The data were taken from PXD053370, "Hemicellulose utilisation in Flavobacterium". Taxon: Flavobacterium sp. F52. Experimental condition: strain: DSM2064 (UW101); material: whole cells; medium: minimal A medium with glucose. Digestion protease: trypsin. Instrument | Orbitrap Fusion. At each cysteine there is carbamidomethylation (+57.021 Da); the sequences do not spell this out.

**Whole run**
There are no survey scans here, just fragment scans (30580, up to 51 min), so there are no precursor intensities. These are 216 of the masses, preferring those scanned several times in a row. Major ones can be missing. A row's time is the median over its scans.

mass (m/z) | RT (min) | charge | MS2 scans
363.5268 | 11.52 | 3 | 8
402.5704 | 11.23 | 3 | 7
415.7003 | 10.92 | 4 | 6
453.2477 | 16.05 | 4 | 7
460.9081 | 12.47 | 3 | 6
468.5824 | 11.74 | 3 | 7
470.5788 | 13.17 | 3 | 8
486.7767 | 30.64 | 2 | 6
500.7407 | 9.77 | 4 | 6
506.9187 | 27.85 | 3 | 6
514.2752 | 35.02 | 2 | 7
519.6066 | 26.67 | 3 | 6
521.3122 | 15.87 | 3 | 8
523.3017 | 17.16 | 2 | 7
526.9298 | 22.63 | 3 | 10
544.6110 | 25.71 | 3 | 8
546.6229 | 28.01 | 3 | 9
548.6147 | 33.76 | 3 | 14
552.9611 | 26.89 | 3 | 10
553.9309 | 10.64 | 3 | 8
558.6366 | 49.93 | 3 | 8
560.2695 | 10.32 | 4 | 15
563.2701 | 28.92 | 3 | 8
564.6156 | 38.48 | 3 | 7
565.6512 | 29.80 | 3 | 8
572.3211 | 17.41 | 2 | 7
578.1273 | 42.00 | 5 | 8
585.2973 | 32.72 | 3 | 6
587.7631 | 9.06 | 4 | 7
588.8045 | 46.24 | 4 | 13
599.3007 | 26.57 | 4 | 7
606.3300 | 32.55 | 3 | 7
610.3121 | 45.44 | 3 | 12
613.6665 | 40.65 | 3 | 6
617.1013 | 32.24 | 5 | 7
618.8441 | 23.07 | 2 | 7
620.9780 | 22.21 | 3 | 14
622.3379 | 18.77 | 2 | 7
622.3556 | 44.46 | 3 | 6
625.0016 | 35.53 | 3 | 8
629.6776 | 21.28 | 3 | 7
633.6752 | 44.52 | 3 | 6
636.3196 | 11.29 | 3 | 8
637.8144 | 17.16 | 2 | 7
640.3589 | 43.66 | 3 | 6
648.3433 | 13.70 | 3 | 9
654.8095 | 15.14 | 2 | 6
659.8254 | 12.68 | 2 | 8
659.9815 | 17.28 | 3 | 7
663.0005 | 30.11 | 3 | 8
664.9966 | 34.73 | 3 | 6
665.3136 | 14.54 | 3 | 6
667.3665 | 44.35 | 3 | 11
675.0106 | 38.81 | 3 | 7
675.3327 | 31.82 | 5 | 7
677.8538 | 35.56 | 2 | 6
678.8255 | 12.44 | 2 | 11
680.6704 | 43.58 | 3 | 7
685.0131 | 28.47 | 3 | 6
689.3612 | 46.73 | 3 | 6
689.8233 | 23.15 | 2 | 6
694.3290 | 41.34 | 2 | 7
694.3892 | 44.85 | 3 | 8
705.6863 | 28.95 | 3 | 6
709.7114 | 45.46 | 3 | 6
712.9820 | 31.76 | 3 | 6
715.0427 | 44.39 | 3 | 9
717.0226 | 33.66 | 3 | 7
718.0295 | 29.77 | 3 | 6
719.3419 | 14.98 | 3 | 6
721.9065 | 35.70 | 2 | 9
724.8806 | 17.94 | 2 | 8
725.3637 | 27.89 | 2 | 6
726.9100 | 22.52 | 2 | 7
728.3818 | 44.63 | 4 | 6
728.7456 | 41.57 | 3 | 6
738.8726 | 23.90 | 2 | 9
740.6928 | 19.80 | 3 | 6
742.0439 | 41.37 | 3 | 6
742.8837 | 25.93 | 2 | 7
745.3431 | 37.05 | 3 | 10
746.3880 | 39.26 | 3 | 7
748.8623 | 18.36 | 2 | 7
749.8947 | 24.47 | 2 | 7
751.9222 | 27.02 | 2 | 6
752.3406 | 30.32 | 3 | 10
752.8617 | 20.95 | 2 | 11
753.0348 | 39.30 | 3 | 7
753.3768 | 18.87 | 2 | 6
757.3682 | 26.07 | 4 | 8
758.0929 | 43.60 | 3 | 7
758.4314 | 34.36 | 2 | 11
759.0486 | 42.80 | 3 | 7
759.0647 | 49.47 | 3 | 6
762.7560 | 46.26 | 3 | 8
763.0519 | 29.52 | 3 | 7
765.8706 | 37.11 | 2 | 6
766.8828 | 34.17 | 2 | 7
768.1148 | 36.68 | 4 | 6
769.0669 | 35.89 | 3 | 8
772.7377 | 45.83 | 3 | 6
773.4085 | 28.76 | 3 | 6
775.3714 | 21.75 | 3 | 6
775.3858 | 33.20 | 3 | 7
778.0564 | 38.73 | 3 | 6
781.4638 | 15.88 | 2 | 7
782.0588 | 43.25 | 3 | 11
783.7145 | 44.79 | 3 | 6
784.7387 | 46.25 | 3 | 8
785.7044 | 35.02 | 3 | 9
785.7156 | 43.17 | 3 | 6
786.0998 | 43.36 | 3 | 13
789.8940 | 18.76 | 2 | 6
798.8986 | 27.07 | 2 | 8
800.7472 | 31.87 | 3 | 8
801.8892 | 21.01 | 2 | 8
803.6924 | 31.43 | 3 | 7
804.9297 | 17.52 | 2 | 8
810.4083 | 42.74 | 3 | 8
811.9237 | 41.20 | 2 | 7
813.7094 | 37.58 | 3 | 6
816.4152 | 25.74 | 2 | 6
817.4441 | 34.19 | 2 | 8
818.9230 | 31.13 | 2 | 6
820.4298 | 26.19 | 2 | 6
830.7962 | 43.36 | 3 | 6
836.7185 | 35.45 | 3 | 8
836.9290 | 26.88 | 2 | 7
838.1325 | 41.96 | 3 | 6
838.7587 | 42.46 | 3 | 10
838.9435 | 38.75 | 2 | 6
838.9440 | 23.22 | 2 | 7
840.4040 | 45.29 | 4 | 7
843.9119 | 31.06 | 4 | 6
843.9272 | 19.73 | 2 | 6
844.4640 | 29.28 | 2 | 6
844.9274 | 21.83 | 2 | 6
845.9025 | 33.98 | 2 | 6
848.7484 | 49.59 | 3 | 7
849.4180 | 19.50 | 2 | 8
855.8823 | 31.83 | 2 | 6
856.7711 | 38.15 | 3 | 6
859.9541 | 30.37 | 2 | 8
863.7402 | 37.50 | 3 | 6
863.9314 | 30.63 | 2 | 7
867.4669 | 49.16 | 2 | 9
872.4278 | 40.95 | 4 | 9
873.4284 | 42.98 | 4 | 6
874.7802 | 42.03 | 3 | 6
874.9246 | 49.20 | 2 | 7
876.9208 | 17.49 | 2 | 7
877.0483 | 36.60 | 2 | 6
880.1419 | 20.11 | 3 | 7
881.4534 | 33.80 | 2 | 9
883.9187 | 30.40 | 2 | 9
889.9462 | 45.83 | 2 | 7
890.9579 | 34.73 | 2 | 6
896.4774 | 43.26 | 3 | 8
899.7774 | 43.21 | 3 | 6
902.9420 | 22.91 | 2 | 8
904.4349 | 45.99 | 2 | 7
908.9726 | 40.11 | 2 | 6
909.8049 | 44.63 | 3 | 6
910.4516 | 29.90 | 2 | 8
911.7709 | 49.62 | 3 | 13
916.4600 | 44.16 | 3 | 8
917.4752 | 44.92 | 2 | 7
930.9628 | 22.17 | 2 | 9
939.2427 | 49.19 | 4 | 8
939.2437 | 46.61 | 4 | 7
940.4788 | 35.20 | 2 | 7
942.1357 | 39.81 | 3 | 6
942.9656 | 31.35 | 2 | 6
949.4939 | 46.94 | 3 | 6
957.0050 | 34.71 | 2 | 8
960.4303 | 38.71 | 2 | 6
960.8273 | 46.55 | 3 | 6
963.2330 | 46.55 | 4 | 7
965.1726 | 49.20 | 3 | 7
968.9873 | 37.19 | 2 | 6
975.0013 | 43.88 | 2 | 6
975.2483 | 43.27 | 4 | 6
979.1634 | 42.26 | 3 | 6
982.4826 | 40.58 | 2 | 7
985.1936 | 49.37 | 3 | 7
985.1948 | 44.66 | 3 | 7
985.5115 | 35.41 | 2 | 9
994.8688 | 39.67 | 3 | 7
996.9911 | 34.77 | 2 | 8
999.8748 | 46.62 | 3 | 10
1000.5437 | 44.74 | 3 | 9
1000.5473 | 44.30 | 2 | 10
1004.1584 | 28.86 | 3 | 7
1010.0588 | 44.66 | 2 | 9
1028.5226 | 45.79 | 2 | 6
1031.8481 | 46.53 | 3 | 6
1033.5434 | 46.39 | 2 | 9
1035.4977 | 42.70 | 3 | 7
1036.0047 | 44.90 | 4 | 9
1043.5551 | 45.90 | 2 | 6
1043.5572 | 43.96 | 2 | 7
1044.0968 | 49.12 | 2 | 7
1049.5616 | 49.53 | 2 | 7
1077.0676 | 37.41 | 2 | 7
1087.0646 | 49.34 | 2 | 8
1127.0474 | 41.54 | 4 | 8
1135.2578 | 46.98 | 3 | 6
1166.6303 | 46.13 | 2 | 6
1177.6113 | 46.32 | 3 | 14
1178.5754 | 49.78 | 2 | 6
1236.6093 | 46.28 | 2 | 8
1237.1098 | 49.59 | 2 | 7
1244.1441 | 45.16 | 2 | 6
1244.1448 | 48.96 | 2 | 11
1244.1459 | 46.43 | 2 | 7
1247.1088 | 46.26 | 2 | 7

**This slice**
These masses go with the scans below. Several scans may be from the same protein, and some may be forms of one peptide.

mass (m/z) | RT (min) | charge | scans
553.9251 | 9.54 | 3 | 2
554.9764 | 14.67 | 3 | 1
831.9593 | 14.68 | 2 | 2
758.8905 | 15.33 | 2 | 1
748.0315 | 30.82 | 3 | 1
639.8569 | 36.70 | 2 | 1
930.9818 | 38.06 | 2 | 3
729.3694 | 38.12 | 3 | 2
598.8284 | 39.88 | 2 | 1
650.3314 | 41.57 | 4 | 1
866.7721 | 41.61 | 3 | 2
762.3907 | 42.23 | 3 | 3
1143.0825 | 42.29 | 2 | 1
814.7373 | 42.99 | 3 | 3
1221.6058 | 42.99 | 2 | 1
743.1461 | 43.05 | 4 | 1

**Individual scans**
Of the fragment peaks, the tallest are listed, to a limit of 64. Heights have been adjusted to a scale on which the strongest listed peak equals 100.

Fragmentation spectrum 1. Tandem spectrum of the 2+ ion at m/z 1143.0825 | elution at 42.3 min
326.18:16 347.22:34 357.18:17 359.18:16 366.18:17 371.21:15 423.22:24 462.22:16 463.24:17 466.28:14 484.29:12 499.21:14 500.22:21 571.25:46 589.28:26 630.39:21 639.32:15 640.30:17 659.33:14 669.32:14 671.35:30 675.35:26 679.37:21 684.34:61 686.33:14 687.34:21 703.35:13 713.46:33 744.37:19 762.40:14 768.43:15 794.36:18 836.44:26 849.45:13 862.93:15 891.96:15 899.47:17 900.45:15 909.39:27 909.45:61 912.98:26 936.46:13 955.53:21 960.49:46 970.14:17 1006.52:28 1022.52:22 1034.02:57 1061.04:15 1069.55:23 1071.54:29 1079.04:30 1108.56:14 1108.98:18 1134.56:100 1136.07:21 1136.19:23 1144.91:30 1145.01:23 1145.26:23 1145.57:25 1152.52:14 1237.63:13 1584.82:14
ID: MNIETIPHLEVFTAQVWEK
How sure: 90%
Close rivals: -
Ion assignments:
357.18,int NIE
359.18,b3
462.22,y3
571.25,b5-H2O
639.32,b11^2
671.35,y5-H2O
675.35,y11^2
684.34,b6-H2O
862.93,b15^2
899.47,y15^2
936.46,b8
1061.04,b18-H2O^2
1134.56,precursor-NH3^2

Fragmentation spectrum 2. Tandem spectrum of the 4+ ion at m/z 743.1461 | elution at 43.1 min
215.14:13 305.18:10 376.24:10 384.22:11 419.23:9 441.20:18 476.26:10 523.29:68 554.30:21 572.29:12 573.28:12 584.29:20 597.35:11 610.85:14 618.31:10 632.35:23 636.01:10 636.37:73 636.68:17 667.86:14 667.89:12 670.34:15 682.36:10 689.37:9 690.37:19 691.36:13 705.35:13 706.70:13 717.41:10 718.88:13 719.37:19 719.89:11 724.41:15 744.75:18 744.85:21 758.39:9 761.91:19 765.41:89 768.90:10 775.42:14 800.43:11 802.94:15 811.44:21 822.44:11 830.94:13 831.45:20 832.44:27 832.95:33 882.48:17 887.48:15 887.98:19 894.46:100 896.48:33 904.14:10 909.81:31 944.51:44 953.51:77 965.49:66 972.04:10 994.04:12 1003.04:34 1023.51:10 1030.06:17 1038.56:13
ID: ELSELAPLHNPAHLVGINVAEEIFASAK
How sure: 90%
Close rivals: -
Ion assignments:
305.18,y3
419.23,int IFAS
441.20,b4-H2O
523.29,y5
572.29,b5
636.01,b18^3
636.37,y6
705.35,b13^2
761.91,b14^2
765.41,y7
811.44,b15^2
830.94,b16-H2O^2
887.48,b17-H2O^2
887.98,b17-NH3^2
894.46,y8
896.48,b17^2
909.81,y26^3
944.51,b18-H2O^2
953.51,b18^2
965.49,y9
994.04,b19-H2O^2
1003.04,b19^2
1038.56,b20^2

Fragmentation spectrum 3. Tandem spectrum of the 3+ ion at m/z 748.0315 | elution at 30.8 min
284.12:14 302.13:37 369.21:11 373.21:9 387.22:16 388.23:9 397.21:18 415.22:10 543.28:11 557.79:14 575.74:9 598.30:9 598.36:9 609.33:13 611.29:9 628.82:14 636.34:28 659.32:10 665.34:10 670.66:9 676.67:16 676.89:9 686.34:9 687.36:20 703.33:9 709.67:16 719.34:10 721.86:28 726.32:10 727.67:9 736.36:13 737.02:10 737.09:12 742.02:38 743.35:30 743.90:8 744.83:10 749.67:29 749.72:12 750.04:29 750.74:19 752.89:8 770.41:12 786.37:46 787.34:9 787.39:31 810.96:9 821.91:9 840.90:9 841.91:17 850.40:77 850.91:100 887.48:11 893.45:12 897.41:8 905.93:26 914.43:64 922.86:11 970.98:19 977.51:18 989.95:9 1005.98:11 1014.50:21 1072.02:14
ID: VN(+0.98)SLQQEADAAHTIEATTDVK
How sure: 98%
Close rivals: -
Ion assignments:
284.12,b3-H2O
302.13,b3
387.22,a4
397.21,b4-H2O
415.22,b4
543.28,b5
557.79,y10^2
628.82,y12^2
676.67,y19^3
686.34,y13^2
721.86,y14^2
742.02,precursor-H2O^3
786.37,y15^2
841.91,y16-NH3^2
850.40,y16^2
850.91,y16^2 M+1
905.93,y17-NH3^2
914.43,y17^2
970.98,y18^2
977.51,y9
989.95,b19-H2O^2
1005.98,y19-NH3^2
1014.50,y19^2
1072.02,y20^2

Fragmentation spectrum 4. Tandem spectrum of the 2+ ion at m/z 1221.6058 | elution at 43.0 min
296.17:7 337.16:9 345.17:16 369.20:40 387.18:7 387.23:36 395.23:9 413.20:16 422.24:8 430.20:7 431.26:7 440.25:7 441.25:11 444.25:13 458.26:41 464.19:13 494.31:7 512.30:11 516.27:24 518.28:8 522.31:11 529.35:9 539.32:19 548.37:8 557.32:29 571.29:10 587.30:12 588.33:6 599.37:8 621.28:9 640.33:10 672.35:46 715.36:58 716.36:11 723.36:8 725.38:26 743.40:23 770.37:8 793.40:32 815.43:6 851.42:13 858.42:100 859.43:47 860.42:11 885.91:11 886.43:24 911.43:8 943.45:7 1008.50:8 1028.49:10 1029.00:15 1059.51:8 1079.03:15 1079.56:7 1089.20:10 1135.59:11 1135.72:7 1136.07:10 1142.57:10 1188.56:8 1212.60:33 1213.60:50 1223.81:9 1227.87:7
ID: ATITAVDADPSVLNEMVQAFHGR
How sure: 99%
Close rivals: -
Source protein: Aminotransferase (SAMN02927916_4444, A0ABY0M3W9, Flavobacterium anhuiense)
Ion assignments:
369.20,y3
387.23,b4
440.25,b5-H2O
458.26,b5
516.27,y4
539.32,b6-H2O
557.32,b6
587.30,y5
640.33,int PSVLNE
672.35,b7
715.36,y6
725.38,b8-H2O
743.40,b8
858.42,b9
943.45,y17^2
1028.49,y19^2
1029.00,y19^2 M+1
1079.03,y20^2
1188.56,y10
1212.60,precursor-H2O^2

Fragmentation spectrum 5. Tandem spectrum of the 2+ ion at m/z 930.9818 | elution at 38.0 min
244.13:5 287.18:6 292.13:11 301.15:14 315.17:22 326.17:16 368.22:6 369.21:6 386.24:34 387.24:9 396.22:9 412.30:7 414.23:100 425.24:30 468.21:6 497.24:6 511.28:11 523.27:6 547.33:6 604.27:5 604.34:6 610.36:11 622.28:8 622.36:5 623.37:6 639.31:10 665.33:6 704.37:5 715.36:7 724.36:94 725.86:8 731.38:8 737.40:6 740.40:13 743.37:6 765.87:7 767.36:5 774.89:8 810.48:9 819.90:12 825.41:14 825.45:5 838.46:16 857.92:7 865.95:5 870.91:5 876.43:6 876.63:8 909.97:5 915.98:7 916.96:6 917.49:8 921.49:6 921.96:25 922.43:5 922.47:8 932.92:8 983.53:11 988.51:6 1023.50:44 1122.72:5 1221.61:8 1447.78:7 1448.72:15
ID: LSGGVPVEVPTSVETDFK
How sure: 90%
Close rivals: -
Source protein: Aminotransferase (SAMN02927916_4444, A0ABY0M3W9, Flavobacterium anhuiense)
Ion assignments:
301.15,int SGGV
315.17,b4
326.17,int PVE
386.24,a5
396.22,b5-H2O
414.23,b5
425.24,int VPVE
511.28,b6
610.36,b7
622.28,y5-NH3
639.31,y5
715.36,y13-H2O^2
724.36,y13^2
825.41,y7
838.46,b9
917.49,b10-H2O
922.47,precursor-NH3^2
1023.50,y9

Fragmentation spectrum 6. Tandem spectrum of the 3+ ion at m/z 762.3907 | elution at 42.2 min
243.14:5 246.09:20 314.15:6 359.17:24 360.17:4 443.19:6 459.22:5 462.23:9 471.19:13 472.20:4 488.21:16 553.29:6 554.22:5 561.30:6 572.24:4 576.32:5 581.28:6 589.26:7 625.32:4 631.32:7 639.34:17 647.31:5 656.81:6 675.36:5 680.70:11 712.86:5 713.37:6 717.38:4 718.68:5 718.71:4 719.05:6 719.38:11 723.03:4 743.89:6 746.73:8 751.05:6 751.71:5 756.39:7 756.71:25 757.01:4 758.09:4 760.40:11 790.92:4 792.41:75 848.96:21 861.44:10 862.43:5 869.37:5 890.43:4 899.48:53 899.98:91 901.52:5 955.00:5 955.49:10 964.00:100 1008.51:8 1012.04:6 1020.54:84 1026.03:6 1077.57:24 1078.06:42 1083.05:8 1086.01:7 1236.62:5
The same neutral mass as scan 1, at another charge and at about the same time. The peaks in common include scan 1's b3, y3, y11^2 and y15^2.
ID: MNIETIPHLEVFTAQVWEK
How sure: 99%
Close rivals: -
Ion assignments:
246.09,b2
359.17,b3
462.23,y3
471.19,b4-NH3
488.21,b4
561.30,y4
572.24,b5-NH3
581.28,b10-NH3^2
589.26,b5
639.34,b11^2
675.36,y11^2
680.70,y17^3
712.86,b12^2
713.37,b12^2 M+1
718.71,y18^3
719.05,y18^3 M+1
719.38,y18^3 M+2
743.89,y12^2
756.39,precursor-H2O^3
756.71,precursor-NH3^3
760.40,y6
792.41,y13^2
848.96,y14^2
861.44,y7
899.48,y15^2
899.98,y15^2 M+1
955.00,y16-H2O^2
955.49,y16-NH3^2
964.00,y16^2
1008.51,y8
1012.04,y17-NH3^2
1020.54,y17^2
1077.57,y18^2
1078.06,y18^2 M+1
1236.62,y10

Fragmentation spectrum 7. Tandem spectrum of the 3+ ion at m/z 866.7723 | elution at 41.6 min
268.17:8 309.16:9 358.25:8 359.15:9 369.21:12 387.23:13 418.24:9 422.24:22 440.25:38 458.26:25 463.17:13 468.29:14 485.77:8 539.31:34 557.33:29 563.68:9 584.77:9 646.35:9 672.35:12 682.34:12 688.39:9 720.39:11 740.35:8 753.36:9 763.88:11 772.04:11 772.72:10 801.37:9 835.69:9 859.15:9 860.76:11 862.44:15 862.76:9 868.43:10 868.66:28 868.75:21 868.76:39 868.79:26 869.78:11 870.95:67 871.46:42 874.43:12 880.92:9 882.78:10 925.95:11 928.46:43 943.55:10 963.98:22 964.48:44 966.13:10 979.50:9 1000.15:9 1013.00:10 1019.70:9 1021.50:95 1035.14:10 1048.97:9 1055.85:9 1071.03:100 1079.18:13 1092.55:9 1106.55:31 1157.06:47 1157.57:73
Compared with scan 4, the neutral mass is about 156.10 Da heavier. The peaks in common include that scan's b4, b5, b6 and b7. Shifted by that mass, divided by the ion's charge: that scan's y6 to 871.46 (y7 here), y17^2 to 1021.50 (y18^2 here), y19^2 to 1106.55 (y20^2 here), y20^2 to 1157.06 (y21^2 here).
ID: ATITAVDADPSVLNEMVQAFHGRR
How sure: 90%
Close rivals: -
Source protein: Aminotransferase (SAMN02927916_4444, A0ABY0M3W9, Flavobacterium anhuiense)
Ion assignments:
268.17,b3-H2O
369.21,b4-H2O
387.23,b4
440.25,b5-H2O
458.26,b5
485.77,y8^2
539.31,b6-H2O
557.33,b6
672.35,b7
860.76,precursor-H2O^3
862.44,y15-NH3^2
870.95,y15^2
871.46,y7
928.46,y16^2
963.98,y17^2
964.48,y17^2 M+1
1021.50,y18^2
1071.03,y19^2
1106.55,y20^2
1157.06,y21^2
1157.57,y21^2 M+1

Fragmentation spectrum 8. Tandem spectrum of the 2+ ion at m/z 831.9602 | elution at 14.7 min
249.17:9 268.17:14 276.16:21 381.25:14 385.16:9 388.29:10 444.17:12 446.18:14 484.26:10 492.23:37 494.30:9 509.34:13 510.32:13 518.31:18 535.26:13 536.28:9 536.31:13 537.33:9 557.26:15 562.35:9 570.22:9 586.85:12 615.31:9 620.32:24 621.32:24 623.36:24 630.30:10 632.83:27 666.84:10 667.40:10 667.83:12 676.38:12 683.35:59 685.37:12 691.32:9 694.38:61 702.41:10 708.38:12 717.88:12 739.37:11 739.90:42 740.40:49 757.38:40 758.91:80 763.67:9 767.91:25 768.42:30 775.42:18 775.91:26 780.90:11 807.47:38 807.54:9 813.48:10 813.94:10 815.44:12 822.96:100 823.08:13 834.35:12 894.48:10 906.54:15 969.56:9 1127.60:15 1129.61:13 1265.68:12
ID: LALTHSALVHKTDEK
How sure: 99%
Close rivals: -
Ion assignments:
276.16,y2
381.25,b4-H2O
492.23,y4
518.31,b5-H2O
536.31,b5
620.32,y5
623.36,b6
632.83,y11^2
676.38,b7-H2O
683.35,y12^2
694.38,b7
739.37,y6-H2O
739.90,y13^2
740.40,y13^2 M+1
757.38,y6
758.91,b14^2
775.42,y14^2
807.47,b8
822.96,precursor-H2O^2
906.54,b9
1127.60,y10

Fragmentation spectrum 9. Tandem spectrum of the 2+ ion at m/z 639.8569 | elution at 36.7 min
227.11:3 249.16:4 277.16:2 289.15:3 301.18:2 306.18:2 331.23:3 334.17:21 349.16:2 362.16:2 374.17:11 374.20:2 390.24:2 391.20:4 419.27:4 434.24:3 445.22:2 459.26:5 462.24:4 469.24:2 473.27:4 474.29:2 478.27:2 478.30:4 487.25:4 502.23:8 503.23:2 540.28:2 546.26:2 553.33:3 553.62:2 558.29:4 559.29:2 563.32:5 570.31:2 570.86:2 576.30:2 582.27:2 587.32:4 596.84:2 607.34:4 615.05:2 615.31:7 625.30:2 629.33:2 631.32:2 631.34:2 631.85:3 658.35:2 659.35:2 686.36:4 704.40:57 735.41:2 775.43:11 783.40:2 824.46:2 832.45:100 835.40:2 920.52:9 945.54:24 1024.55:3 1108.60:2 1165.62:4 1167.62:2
ID: IGYIGAPEFIAK
How sure: 99%
Close rivals: -
Source protein: Aminotransferase (SAMN02927916_4444, A0ABY0M3W9, Flavobacterium anhuiense)
Ion assignments:
249.16,int YI-CO
277.16,int YI
306.18,a3
331.23,y3
334.17,b3
374.17,int PEF
391.20,int GYIG
473.27,y9^2
478.30,y4
487.25,int PEFI
558.29,int PEFIA
607.34,y5
631.34,precursor-NH3^2
704.40,y6
775.43,y7
783.40,b8-H2O
832.45,y8
945.54,y9
1108.60,y10
1165.62,y11

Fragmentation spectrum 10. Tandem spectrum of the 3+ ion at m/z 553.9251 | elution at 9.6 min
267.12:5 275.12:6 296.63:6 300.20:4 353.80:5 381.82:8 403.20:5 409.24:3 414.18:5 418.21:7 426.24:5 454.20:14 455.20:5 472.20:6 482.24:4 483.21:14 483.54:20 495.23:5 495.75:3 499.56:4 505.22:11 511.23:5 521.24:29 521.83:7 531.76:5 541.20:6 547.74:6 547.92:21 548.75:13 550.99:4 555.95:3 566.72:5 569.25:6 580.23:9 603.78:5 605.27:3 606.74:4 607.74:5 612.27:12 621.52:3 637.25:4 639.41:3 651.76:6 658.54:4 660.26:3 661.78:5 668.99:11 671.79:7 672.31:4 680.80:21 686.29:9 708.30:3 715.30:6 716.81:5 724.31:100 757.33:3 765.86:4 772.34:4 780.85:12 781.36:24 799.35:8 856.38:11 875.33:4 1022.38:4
ID: VISHETHGEDEHAAK
How sure: 99%
Close rivals: -
Ion assignments:
426.24,y4
454.20,y12^3
483.21,y13^3
483.54,y13^3 M+1
547.74,y10^2
547.92,precursor-H2O^3
612.27,y11^2
671.79,y12-H2O^2
680.80,y12^2
686.29,b12^2
715.30,y13-H2O^2
724.31,y13^2
757.33,b14^2
772.34,y14-NH3^2
780.85,y14^2
781.36,y7-H2O
799.35,y7
856.38,y8

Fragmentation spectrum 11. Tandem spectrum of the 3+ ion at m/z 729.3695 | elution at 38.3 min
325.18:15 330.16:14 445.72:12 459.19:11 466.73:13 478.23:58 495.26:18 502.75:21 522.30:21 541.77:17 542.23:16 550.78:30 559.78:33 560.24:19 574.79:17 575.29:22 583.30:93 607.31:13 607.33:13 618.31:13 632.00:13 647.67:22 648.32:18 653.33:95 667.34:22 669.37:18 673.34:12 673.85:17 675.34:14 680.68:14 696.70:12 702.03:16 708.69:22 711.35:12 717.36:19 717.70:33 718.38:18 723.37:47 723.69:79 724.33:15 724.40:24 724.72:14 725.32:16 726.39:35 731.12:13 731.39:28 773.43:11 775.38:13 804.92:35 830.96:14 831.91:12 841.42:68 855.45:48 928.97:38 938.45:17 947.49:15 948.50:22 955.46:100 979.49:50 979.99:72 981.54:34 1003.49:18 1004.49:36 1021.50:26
ID: EVTM(+15.99)TFKPAPINN(+0.98)GFTFVR
How sure: 99%
Close rivals: -
Ion assignments:
325.18,int PIN
330.16,b3
459.19,b4-H2O
466.73,b8-H2O^2
478.23,y8^2
495.26,int FTFV
522.30,y4
550.78,b10-H2O^2
559.78,b10^2
560.24,b5-H2O
583.30,y10^2
607.31,b11-H2O^2
653.33,y17^3
667.34,y12^2
669.37,y5
673.34,b12^2
673.85,b12^2 M+1
723.37,precursor-H2O^3
723.69,precursor-NH3^3
725.32,b6
726.39,y6
731.39,y13^2
804.92,y14^2
841.42,y7
855.45,y15^2
928.97,y16^2
947.49,y17-CH4SO^2
955.46,y8
979.49,y17^2
979.99,y17^2 M+1
1003.49,b9-H2O
1021.50,b9

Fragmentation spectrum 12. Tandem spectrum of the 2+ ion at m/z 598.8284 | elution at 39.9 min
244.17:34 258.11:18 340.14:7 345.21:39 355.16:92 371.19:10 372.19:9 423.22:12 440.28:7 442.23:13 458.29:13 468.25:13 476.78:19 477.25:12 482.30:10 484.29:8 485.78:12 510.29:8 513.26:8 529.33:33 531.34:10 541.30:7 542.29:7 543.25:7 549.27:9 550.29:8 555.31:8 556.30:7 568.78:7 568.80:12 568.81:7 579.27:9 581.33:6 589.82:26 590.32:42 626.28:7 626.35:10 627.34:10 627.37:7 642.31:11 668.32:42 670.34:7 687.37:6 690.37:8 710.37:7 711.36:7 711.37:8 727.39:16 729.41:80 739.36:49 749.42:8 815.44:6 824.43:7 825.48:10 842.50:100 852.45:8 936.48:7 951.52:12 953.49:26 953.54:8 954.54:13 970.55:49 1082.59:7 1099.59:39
ID: PEQLEAAITPK
How sure: 99%
Close rivals: -
Source protein: Aminotransferase (SAMN02927916_4444, A0ABY0M3W9, Flavobacterium anhuiense)
Ion assignments:
244.17,y2
345.21,y3
355.16,b3
371.19,int EQL
440.28,y4-H2O
442.23,int QLEA
458.29,y4
468.25,b4
476.78,y9-H2O^2
485.78,y9^2
529.33,y5
541.30,y10-H2O^2
550.29,y10^2
579.27,b5-H2O
589.82,precursor-H2O^2
590.32,precursor-NH3^2
668.32,b6
711.36,a7
729.41,y7
739.36,b7
842.50,y8
852.45,b8
953.49,b9
970.55,y9
1099.59,y10

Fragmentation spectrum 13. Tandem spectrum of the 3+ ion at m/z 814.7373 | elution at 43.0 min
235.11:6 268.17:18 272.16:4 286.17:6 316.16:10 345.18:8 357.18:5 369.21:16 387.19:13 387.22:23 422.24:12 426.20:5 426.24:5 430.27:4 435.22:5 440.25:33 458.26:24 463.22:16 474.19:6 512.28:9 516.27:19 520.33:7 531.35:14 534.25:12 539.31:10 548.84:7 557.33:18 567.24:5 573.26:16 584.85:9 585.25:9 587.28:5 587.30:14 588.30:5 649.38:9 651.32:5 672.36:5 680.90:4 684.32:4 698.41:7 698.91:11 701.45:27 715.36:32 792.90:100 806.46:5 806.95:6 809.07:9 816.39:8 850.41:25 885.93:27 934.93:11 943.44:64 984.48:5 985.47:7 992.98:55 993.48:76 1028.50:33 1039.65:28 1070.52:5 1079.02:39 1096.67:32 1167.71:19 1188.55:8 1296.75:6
The same neutral mass as scan 4, in a different charge state and at about the same time. The peaks in common include scan 4's b7, y4, y5, y6, y10, y17^2, y19^2 and y20^2.
ID: ATITAVDADPSVLNEMVQAFHGR
How sure: 99%
Close rivals: -
Source protein: Aminotransferase (SAMN02927916_4444, A0ABY0M3W9, Flavobacterium anhuiense)
Ion assignments:
268.17,b3-H2O
272.16,int TAV
286.17,b3
369.21,b4-H2O
387.19,int TAVD
387.22,b4
430.27,a5
440.25,b5-H2O
458.26,b5
516.27,y4
539.31,b6-H2O
557.33,b6
587.30,y5
651.32,y11^2
672.36,b7
715.36,y6
792.90,y14^2
809.07,precursor-NH3^3
850.41,y15^2
885.93,y16^2
934.93,y17-NH3^2
943.44,y17^2
992.98,y18^2
993.48,y18^2 M+1
1028.50,y19^2
1079.02,y20^2
1188.55,y10
Probably co-isolated: FSVEAGPQLGILLSAK (2+, m/z 815.46): b2 235.11, b4 463.22, y5 531.35, b5 534.25, y7 701.45, y10 1039.65, y11 1096.67, y12 1167.71, y13 1296.75

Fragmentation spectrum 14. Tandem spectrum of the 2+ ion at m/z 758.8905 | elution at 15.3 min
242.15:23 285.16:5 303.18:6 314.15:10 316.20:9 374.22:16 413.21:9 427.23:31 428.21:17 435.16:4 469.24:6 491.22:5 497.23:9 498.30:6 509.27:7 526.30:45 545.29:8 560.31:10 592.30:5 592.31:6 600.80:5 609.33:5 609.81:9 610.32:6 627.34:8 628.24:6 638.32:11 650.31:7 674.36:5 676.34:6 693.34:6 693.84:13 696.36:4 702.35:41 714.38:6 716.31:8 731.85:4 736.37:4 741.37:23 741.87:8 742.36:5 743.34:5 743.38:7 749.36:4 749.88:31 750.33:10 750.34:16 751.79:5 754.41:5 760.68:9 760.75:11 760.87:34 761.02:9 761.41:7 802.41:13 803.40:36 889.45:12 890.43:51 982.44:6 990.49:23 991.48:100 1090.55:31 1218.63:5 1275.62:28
ID: IQGQVTSGAN(+0.98)SVAQR
How sure: 55%
Close rivals: -
Source protein: Aminotransferase (SAMN02927916_4444, A0ABY0M3W9, Flavobacterium anhuiense), if the peptide is right
Ion assignments:
242.15,b2
285.16,int GQV
303.18,y2
374.22,y3
413.21,int QGQV
427.23,b4
498.30,a5
509.27,b5-NH3
526.30,b5
560.31,y5
600.80,y12-H2O^2
609.33,b6-H2O
609.81,y12^2
610.32,b6-NH3
627.34,b6
638.32,y13^2
693.34,y14-H2O^2
693.84,y14-NH3^2
696.36,b7-H2O
702.35,y14^2
714.38,b7
749.88,precursor-H2O^2
803.40,y8
890.43,y9
991.48,y10
1090.55,y11
1275.62,y13

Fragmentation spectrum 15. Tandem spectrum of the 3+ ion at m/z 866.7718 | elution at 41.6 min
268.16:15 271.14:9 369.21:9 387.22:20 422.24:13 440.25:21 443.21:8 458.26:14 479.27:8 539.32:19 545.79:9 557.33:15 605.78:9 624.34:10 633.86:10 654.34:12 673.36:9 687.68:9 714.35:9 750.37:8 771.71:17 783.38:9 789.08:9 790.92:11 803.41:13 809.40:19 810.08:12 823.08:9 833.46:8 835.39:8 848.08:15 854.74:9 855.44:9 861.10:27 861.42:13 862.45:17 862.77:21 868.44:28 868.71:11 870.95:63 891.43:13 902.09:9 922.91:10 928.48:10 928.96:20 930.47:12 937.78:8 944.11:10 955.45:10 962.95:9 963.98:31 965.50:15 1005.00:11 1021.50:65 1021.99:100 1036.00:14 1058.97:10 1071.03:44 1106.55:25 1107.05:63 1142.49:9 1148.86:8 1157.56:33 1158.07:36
The same precursor as scan 7 and at about the same time. Shared peaks include that scan's b5, b6, y15^2, y16^2, y17^2, y18^2, y19^2 and y20^2.
ID: ATITAVDADPSVLNEMVQAFHGRR
How sure: 90%
Close rivals: -
Source protein: Aminotransferase (SAMN02927916_4444, A0ABY0M3W9, Flavobacterium anhuiense)
Ion assignments:
268.16,b3-H2O
369.21,b4-H2O
387.22,b4
440.25,b5-H2O
458.26,b5
539.32,b6-H2O
557.33,b6
654.34,b7-H2O
771.71,y21^3
861.10,precursor-NH3^3
862.45,y15-NH3^2
870.95,y15^2
928.48,y16^2
963.98,y17^2
1021.50,y18^2
1021.99,y18^2 M+1
1071.03,y19^2
1106.55,y20^2
1107.05,y20^2 M+1

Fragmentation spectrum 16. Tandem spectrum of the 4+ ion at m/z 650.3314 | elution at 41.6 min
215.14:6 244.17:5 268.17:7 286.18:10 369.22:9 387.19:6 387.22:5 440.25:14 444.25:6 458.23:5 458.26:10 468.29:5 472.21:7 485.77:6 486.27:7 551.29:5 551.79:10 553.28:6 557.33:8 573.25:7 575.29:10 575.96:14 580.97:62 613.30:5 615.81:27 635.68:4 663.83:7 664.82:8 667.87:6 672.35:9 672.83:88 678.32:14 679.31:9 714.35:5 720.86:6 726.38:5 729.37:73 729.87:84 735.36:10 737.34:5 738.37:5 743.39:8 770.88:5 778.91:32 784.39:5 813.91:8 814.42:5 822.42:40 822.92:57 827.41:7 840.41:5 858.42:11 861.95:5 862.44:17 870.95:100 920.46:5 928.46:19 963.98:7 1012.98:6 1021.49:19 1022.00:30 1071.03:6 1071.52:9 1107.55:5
The same neutral mass as scan 7, in a different charge state and at about the same time. The peaks in common include that scan's b6, b7, y8^2, y15^2, y16^2, y17^2, y18^2 and y19^2.
ID: ATITAVDADPSVLNEMVQAFHGRR
How sure: 99%
Close rivals: -
Source protein: Aminotransferase (SAMN02927916_4444, A0ABY0M3W9, Flavobacterium anhuiense)
Ion assignments:
215.14,int TI
268.17,b3-H2O
286.18,b3
387.19,int TAVD
387.22,b4
440.25,b5-H2O
458.26,b5
485.77,y8^2
486.27,y8^2 M+1
551.29,y9^2
557.33,b6
580.97,y15^3
615.81,y10^2
663.83,y11-H2O^2
672.35,b7
672.83,y11^2
714.35,y19^3
720.86,y12-NH3^2
726.38,y6-NH3
729.37,y12^2
729.87,y12^2 M+1
743.39,b8
778.91,y13^2
813.91,y14-NH3^2
822.42,y14^2
822.92,y14^2 M+1
840.41,b9-H2O
858.42,b9
861.95,y15-H2O^2
862.44,y15-NH3^2
870.95,y15^2
928.46,y16^2
963.98,y17^2
1012.98,y18-NH3^2
1021.49,y18^2
1022.00,y18^2 M+1
1071.03,y19^2

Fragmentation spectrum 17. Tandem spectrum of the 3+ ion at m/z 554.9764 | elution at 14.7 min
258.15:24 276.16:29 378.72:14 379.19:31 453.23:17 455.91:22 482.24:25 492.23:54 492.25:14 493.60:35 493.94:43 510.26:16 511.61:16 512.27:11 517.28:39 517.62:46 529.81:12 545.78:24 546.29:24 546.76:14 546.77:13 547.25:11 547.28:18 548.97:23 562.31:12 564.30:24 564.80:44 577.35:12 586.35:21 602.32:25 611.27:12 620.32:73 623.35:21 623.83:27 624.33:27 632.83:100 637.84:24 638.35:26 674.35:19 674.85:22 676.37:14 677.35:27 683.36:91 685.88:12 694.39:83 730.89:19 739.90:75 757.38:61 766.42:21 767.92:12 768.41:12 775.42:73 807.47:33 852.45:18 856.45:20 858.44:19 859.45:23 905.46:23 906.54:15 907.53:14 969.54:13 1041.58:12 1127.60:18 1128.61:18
Same neutral mass as scan 8, at another charge and at about the same time. The peaks in common include scan 8's y4, y5, y6, y10, y11^2, y12^2, y13^2 and y14^2.
ID: LALTHSALVHKTDEK
How sure: 99%
Close rivals: -
Ion assignments:
258.15,y2-H2O
276.16,y2
379.19,y6^2
455.91,y12^3
492.23,y4
493.60,y13^3
493.94,y13^3 M+1
512.27,y9-NH3^2
517.28,y14^3
517.62,y14^3 M+1
548.97,precursor-H2O^3
564.30,y10^2
577.35,b11-H2O^2
586.35,b11^2
602.32,y5-H2O
620.32,y5
623.35,b6
623.83,y11-H2O^2
624.33,y11-NH3^2
632.83,y11^2
674.35,y12-H2O^2
674.85,y12-NH3^2
676.37,b7-H2O
683.36,y12^2
685.88,b13-NH3^2
694.39,b7
730.89,y13-H2O^2
739.90,y13^2
757.38,y6
766.42,y14-H2O^2
775.42,y14^2
807.47,b8
856.45,y7
906.54,b9
969.54,y8
1127.60,y10
1128.61,y10 M+1

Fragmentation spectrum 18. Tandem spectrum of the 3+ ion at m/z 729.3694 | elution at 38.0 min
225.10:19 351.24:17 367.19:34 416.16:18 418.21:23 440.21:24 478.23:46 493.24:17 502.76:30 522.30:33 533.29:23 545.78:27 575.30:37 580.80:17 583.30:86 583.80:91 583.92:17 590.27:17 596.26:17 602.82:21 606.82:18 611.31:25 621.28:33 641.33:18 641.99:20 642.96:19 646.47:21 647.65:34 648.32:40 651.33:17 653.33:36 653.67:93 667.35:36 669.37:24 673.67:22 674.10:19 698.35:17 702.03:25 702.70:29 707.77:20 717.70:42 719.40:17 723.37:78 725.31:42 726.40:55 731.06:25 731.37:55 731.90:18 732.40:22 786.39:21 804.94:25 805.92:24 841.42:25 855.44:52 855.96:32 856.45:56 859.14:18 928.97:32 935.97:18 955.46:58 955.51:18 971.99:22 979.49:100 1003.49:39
The same precursor as scan 11 and at about the same time. Shared peaks include scan 11's y8^2, y10^2, y12^2, y14^2, y15^2, y16^2, y17^2 and y17^3.
ID: EVTM(+15.99)TFKPAPINN(+0.98)GFTFVR
How sure: 99%
Close rivals: -
Ion assignments:
440.21,int PINN(+0.98)
478.23,y8^2
522.30,y4
583.30,y10^2
583.80,y10^2 M+1
653.33,y17^3
667.35,y12^2
669.37,y5
723.37,precursor-H2O^3
725.31,b6
726.40,y6
804.94,y14^2
841.42,y7
855.44,y15^2
928.97,y16^2
955.46,y8
979.49,y17^2
1003.49,b9-H2O

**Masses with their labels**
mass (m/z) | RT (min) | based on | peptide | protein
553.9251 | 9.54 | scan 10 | VISHETHGEDEHAAK | -
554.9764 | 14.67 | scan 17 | LALTHSALVHKTDEK | -
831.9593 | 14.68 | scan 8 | LALTHSALVHKTDEK | -
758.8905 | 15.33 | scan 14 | IQGQVTSGAN(+0.98)SVAQR (uncertain) | Aminotransferase (A0ABY0M3W9), if the peptide is right
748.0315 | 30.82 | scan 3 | VN(+0.98)SLQQEADAAHTIEATTDVK | -
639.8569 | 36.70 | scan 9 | IGYIGAPEFIAK | Aminotransferase (A0ABY0M3W9)
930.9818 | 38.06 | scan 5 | LSGGVPVEVPTSVETDFK | Aminotransferase (A0ABY0M3W9)
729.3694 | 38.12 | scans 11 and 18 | EVTM(+15.99)TFKPAPINN(+0.98)GFTFVR | -
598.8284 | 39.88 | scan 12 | PEQLEAAITPK | Aminotransferase (A0ABY0M3W9)
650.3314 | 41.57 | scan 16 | ATITAVDADPSVLNEMVQAFHGRR | Aminotransferase (A0ABY0M3W9)
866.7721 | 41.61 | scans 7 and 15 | ATITAVDADPSVLNEMVQAFHGRR | Aminotransferase (A0ABY0M3W9)
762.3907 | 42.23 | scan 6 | MNIETIPHLEVFTAQVWEK | -
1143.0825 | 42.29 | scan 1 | MNIETIPHLEVFTAQVWEK | -
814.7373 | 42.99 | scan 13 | ATITAVDADPSVLNEMVQAFHGR | Aminotransferase (A0ABY0M3W9)
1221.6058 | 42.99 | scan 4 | ATITAVDADPSVLNEMVQAFHGR | Aminotransferase (A0ABY0M3W9)
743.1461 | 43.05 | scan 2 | ELSELAPLHNPAHLVGINVAEEIFASAK | -

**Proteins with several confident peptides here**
- Scans 4, 5, 7, 9, 12, 13, 15 and 16: 5 peptides of Aminotransferase (SAMN02927916_4444, A0ABY0M3W9, Flavobacterium anhuiense). These scans cover residues 135-152, 155-165, 247-258 and 278-301 of its 396 residues. Scan 14 may belong here too.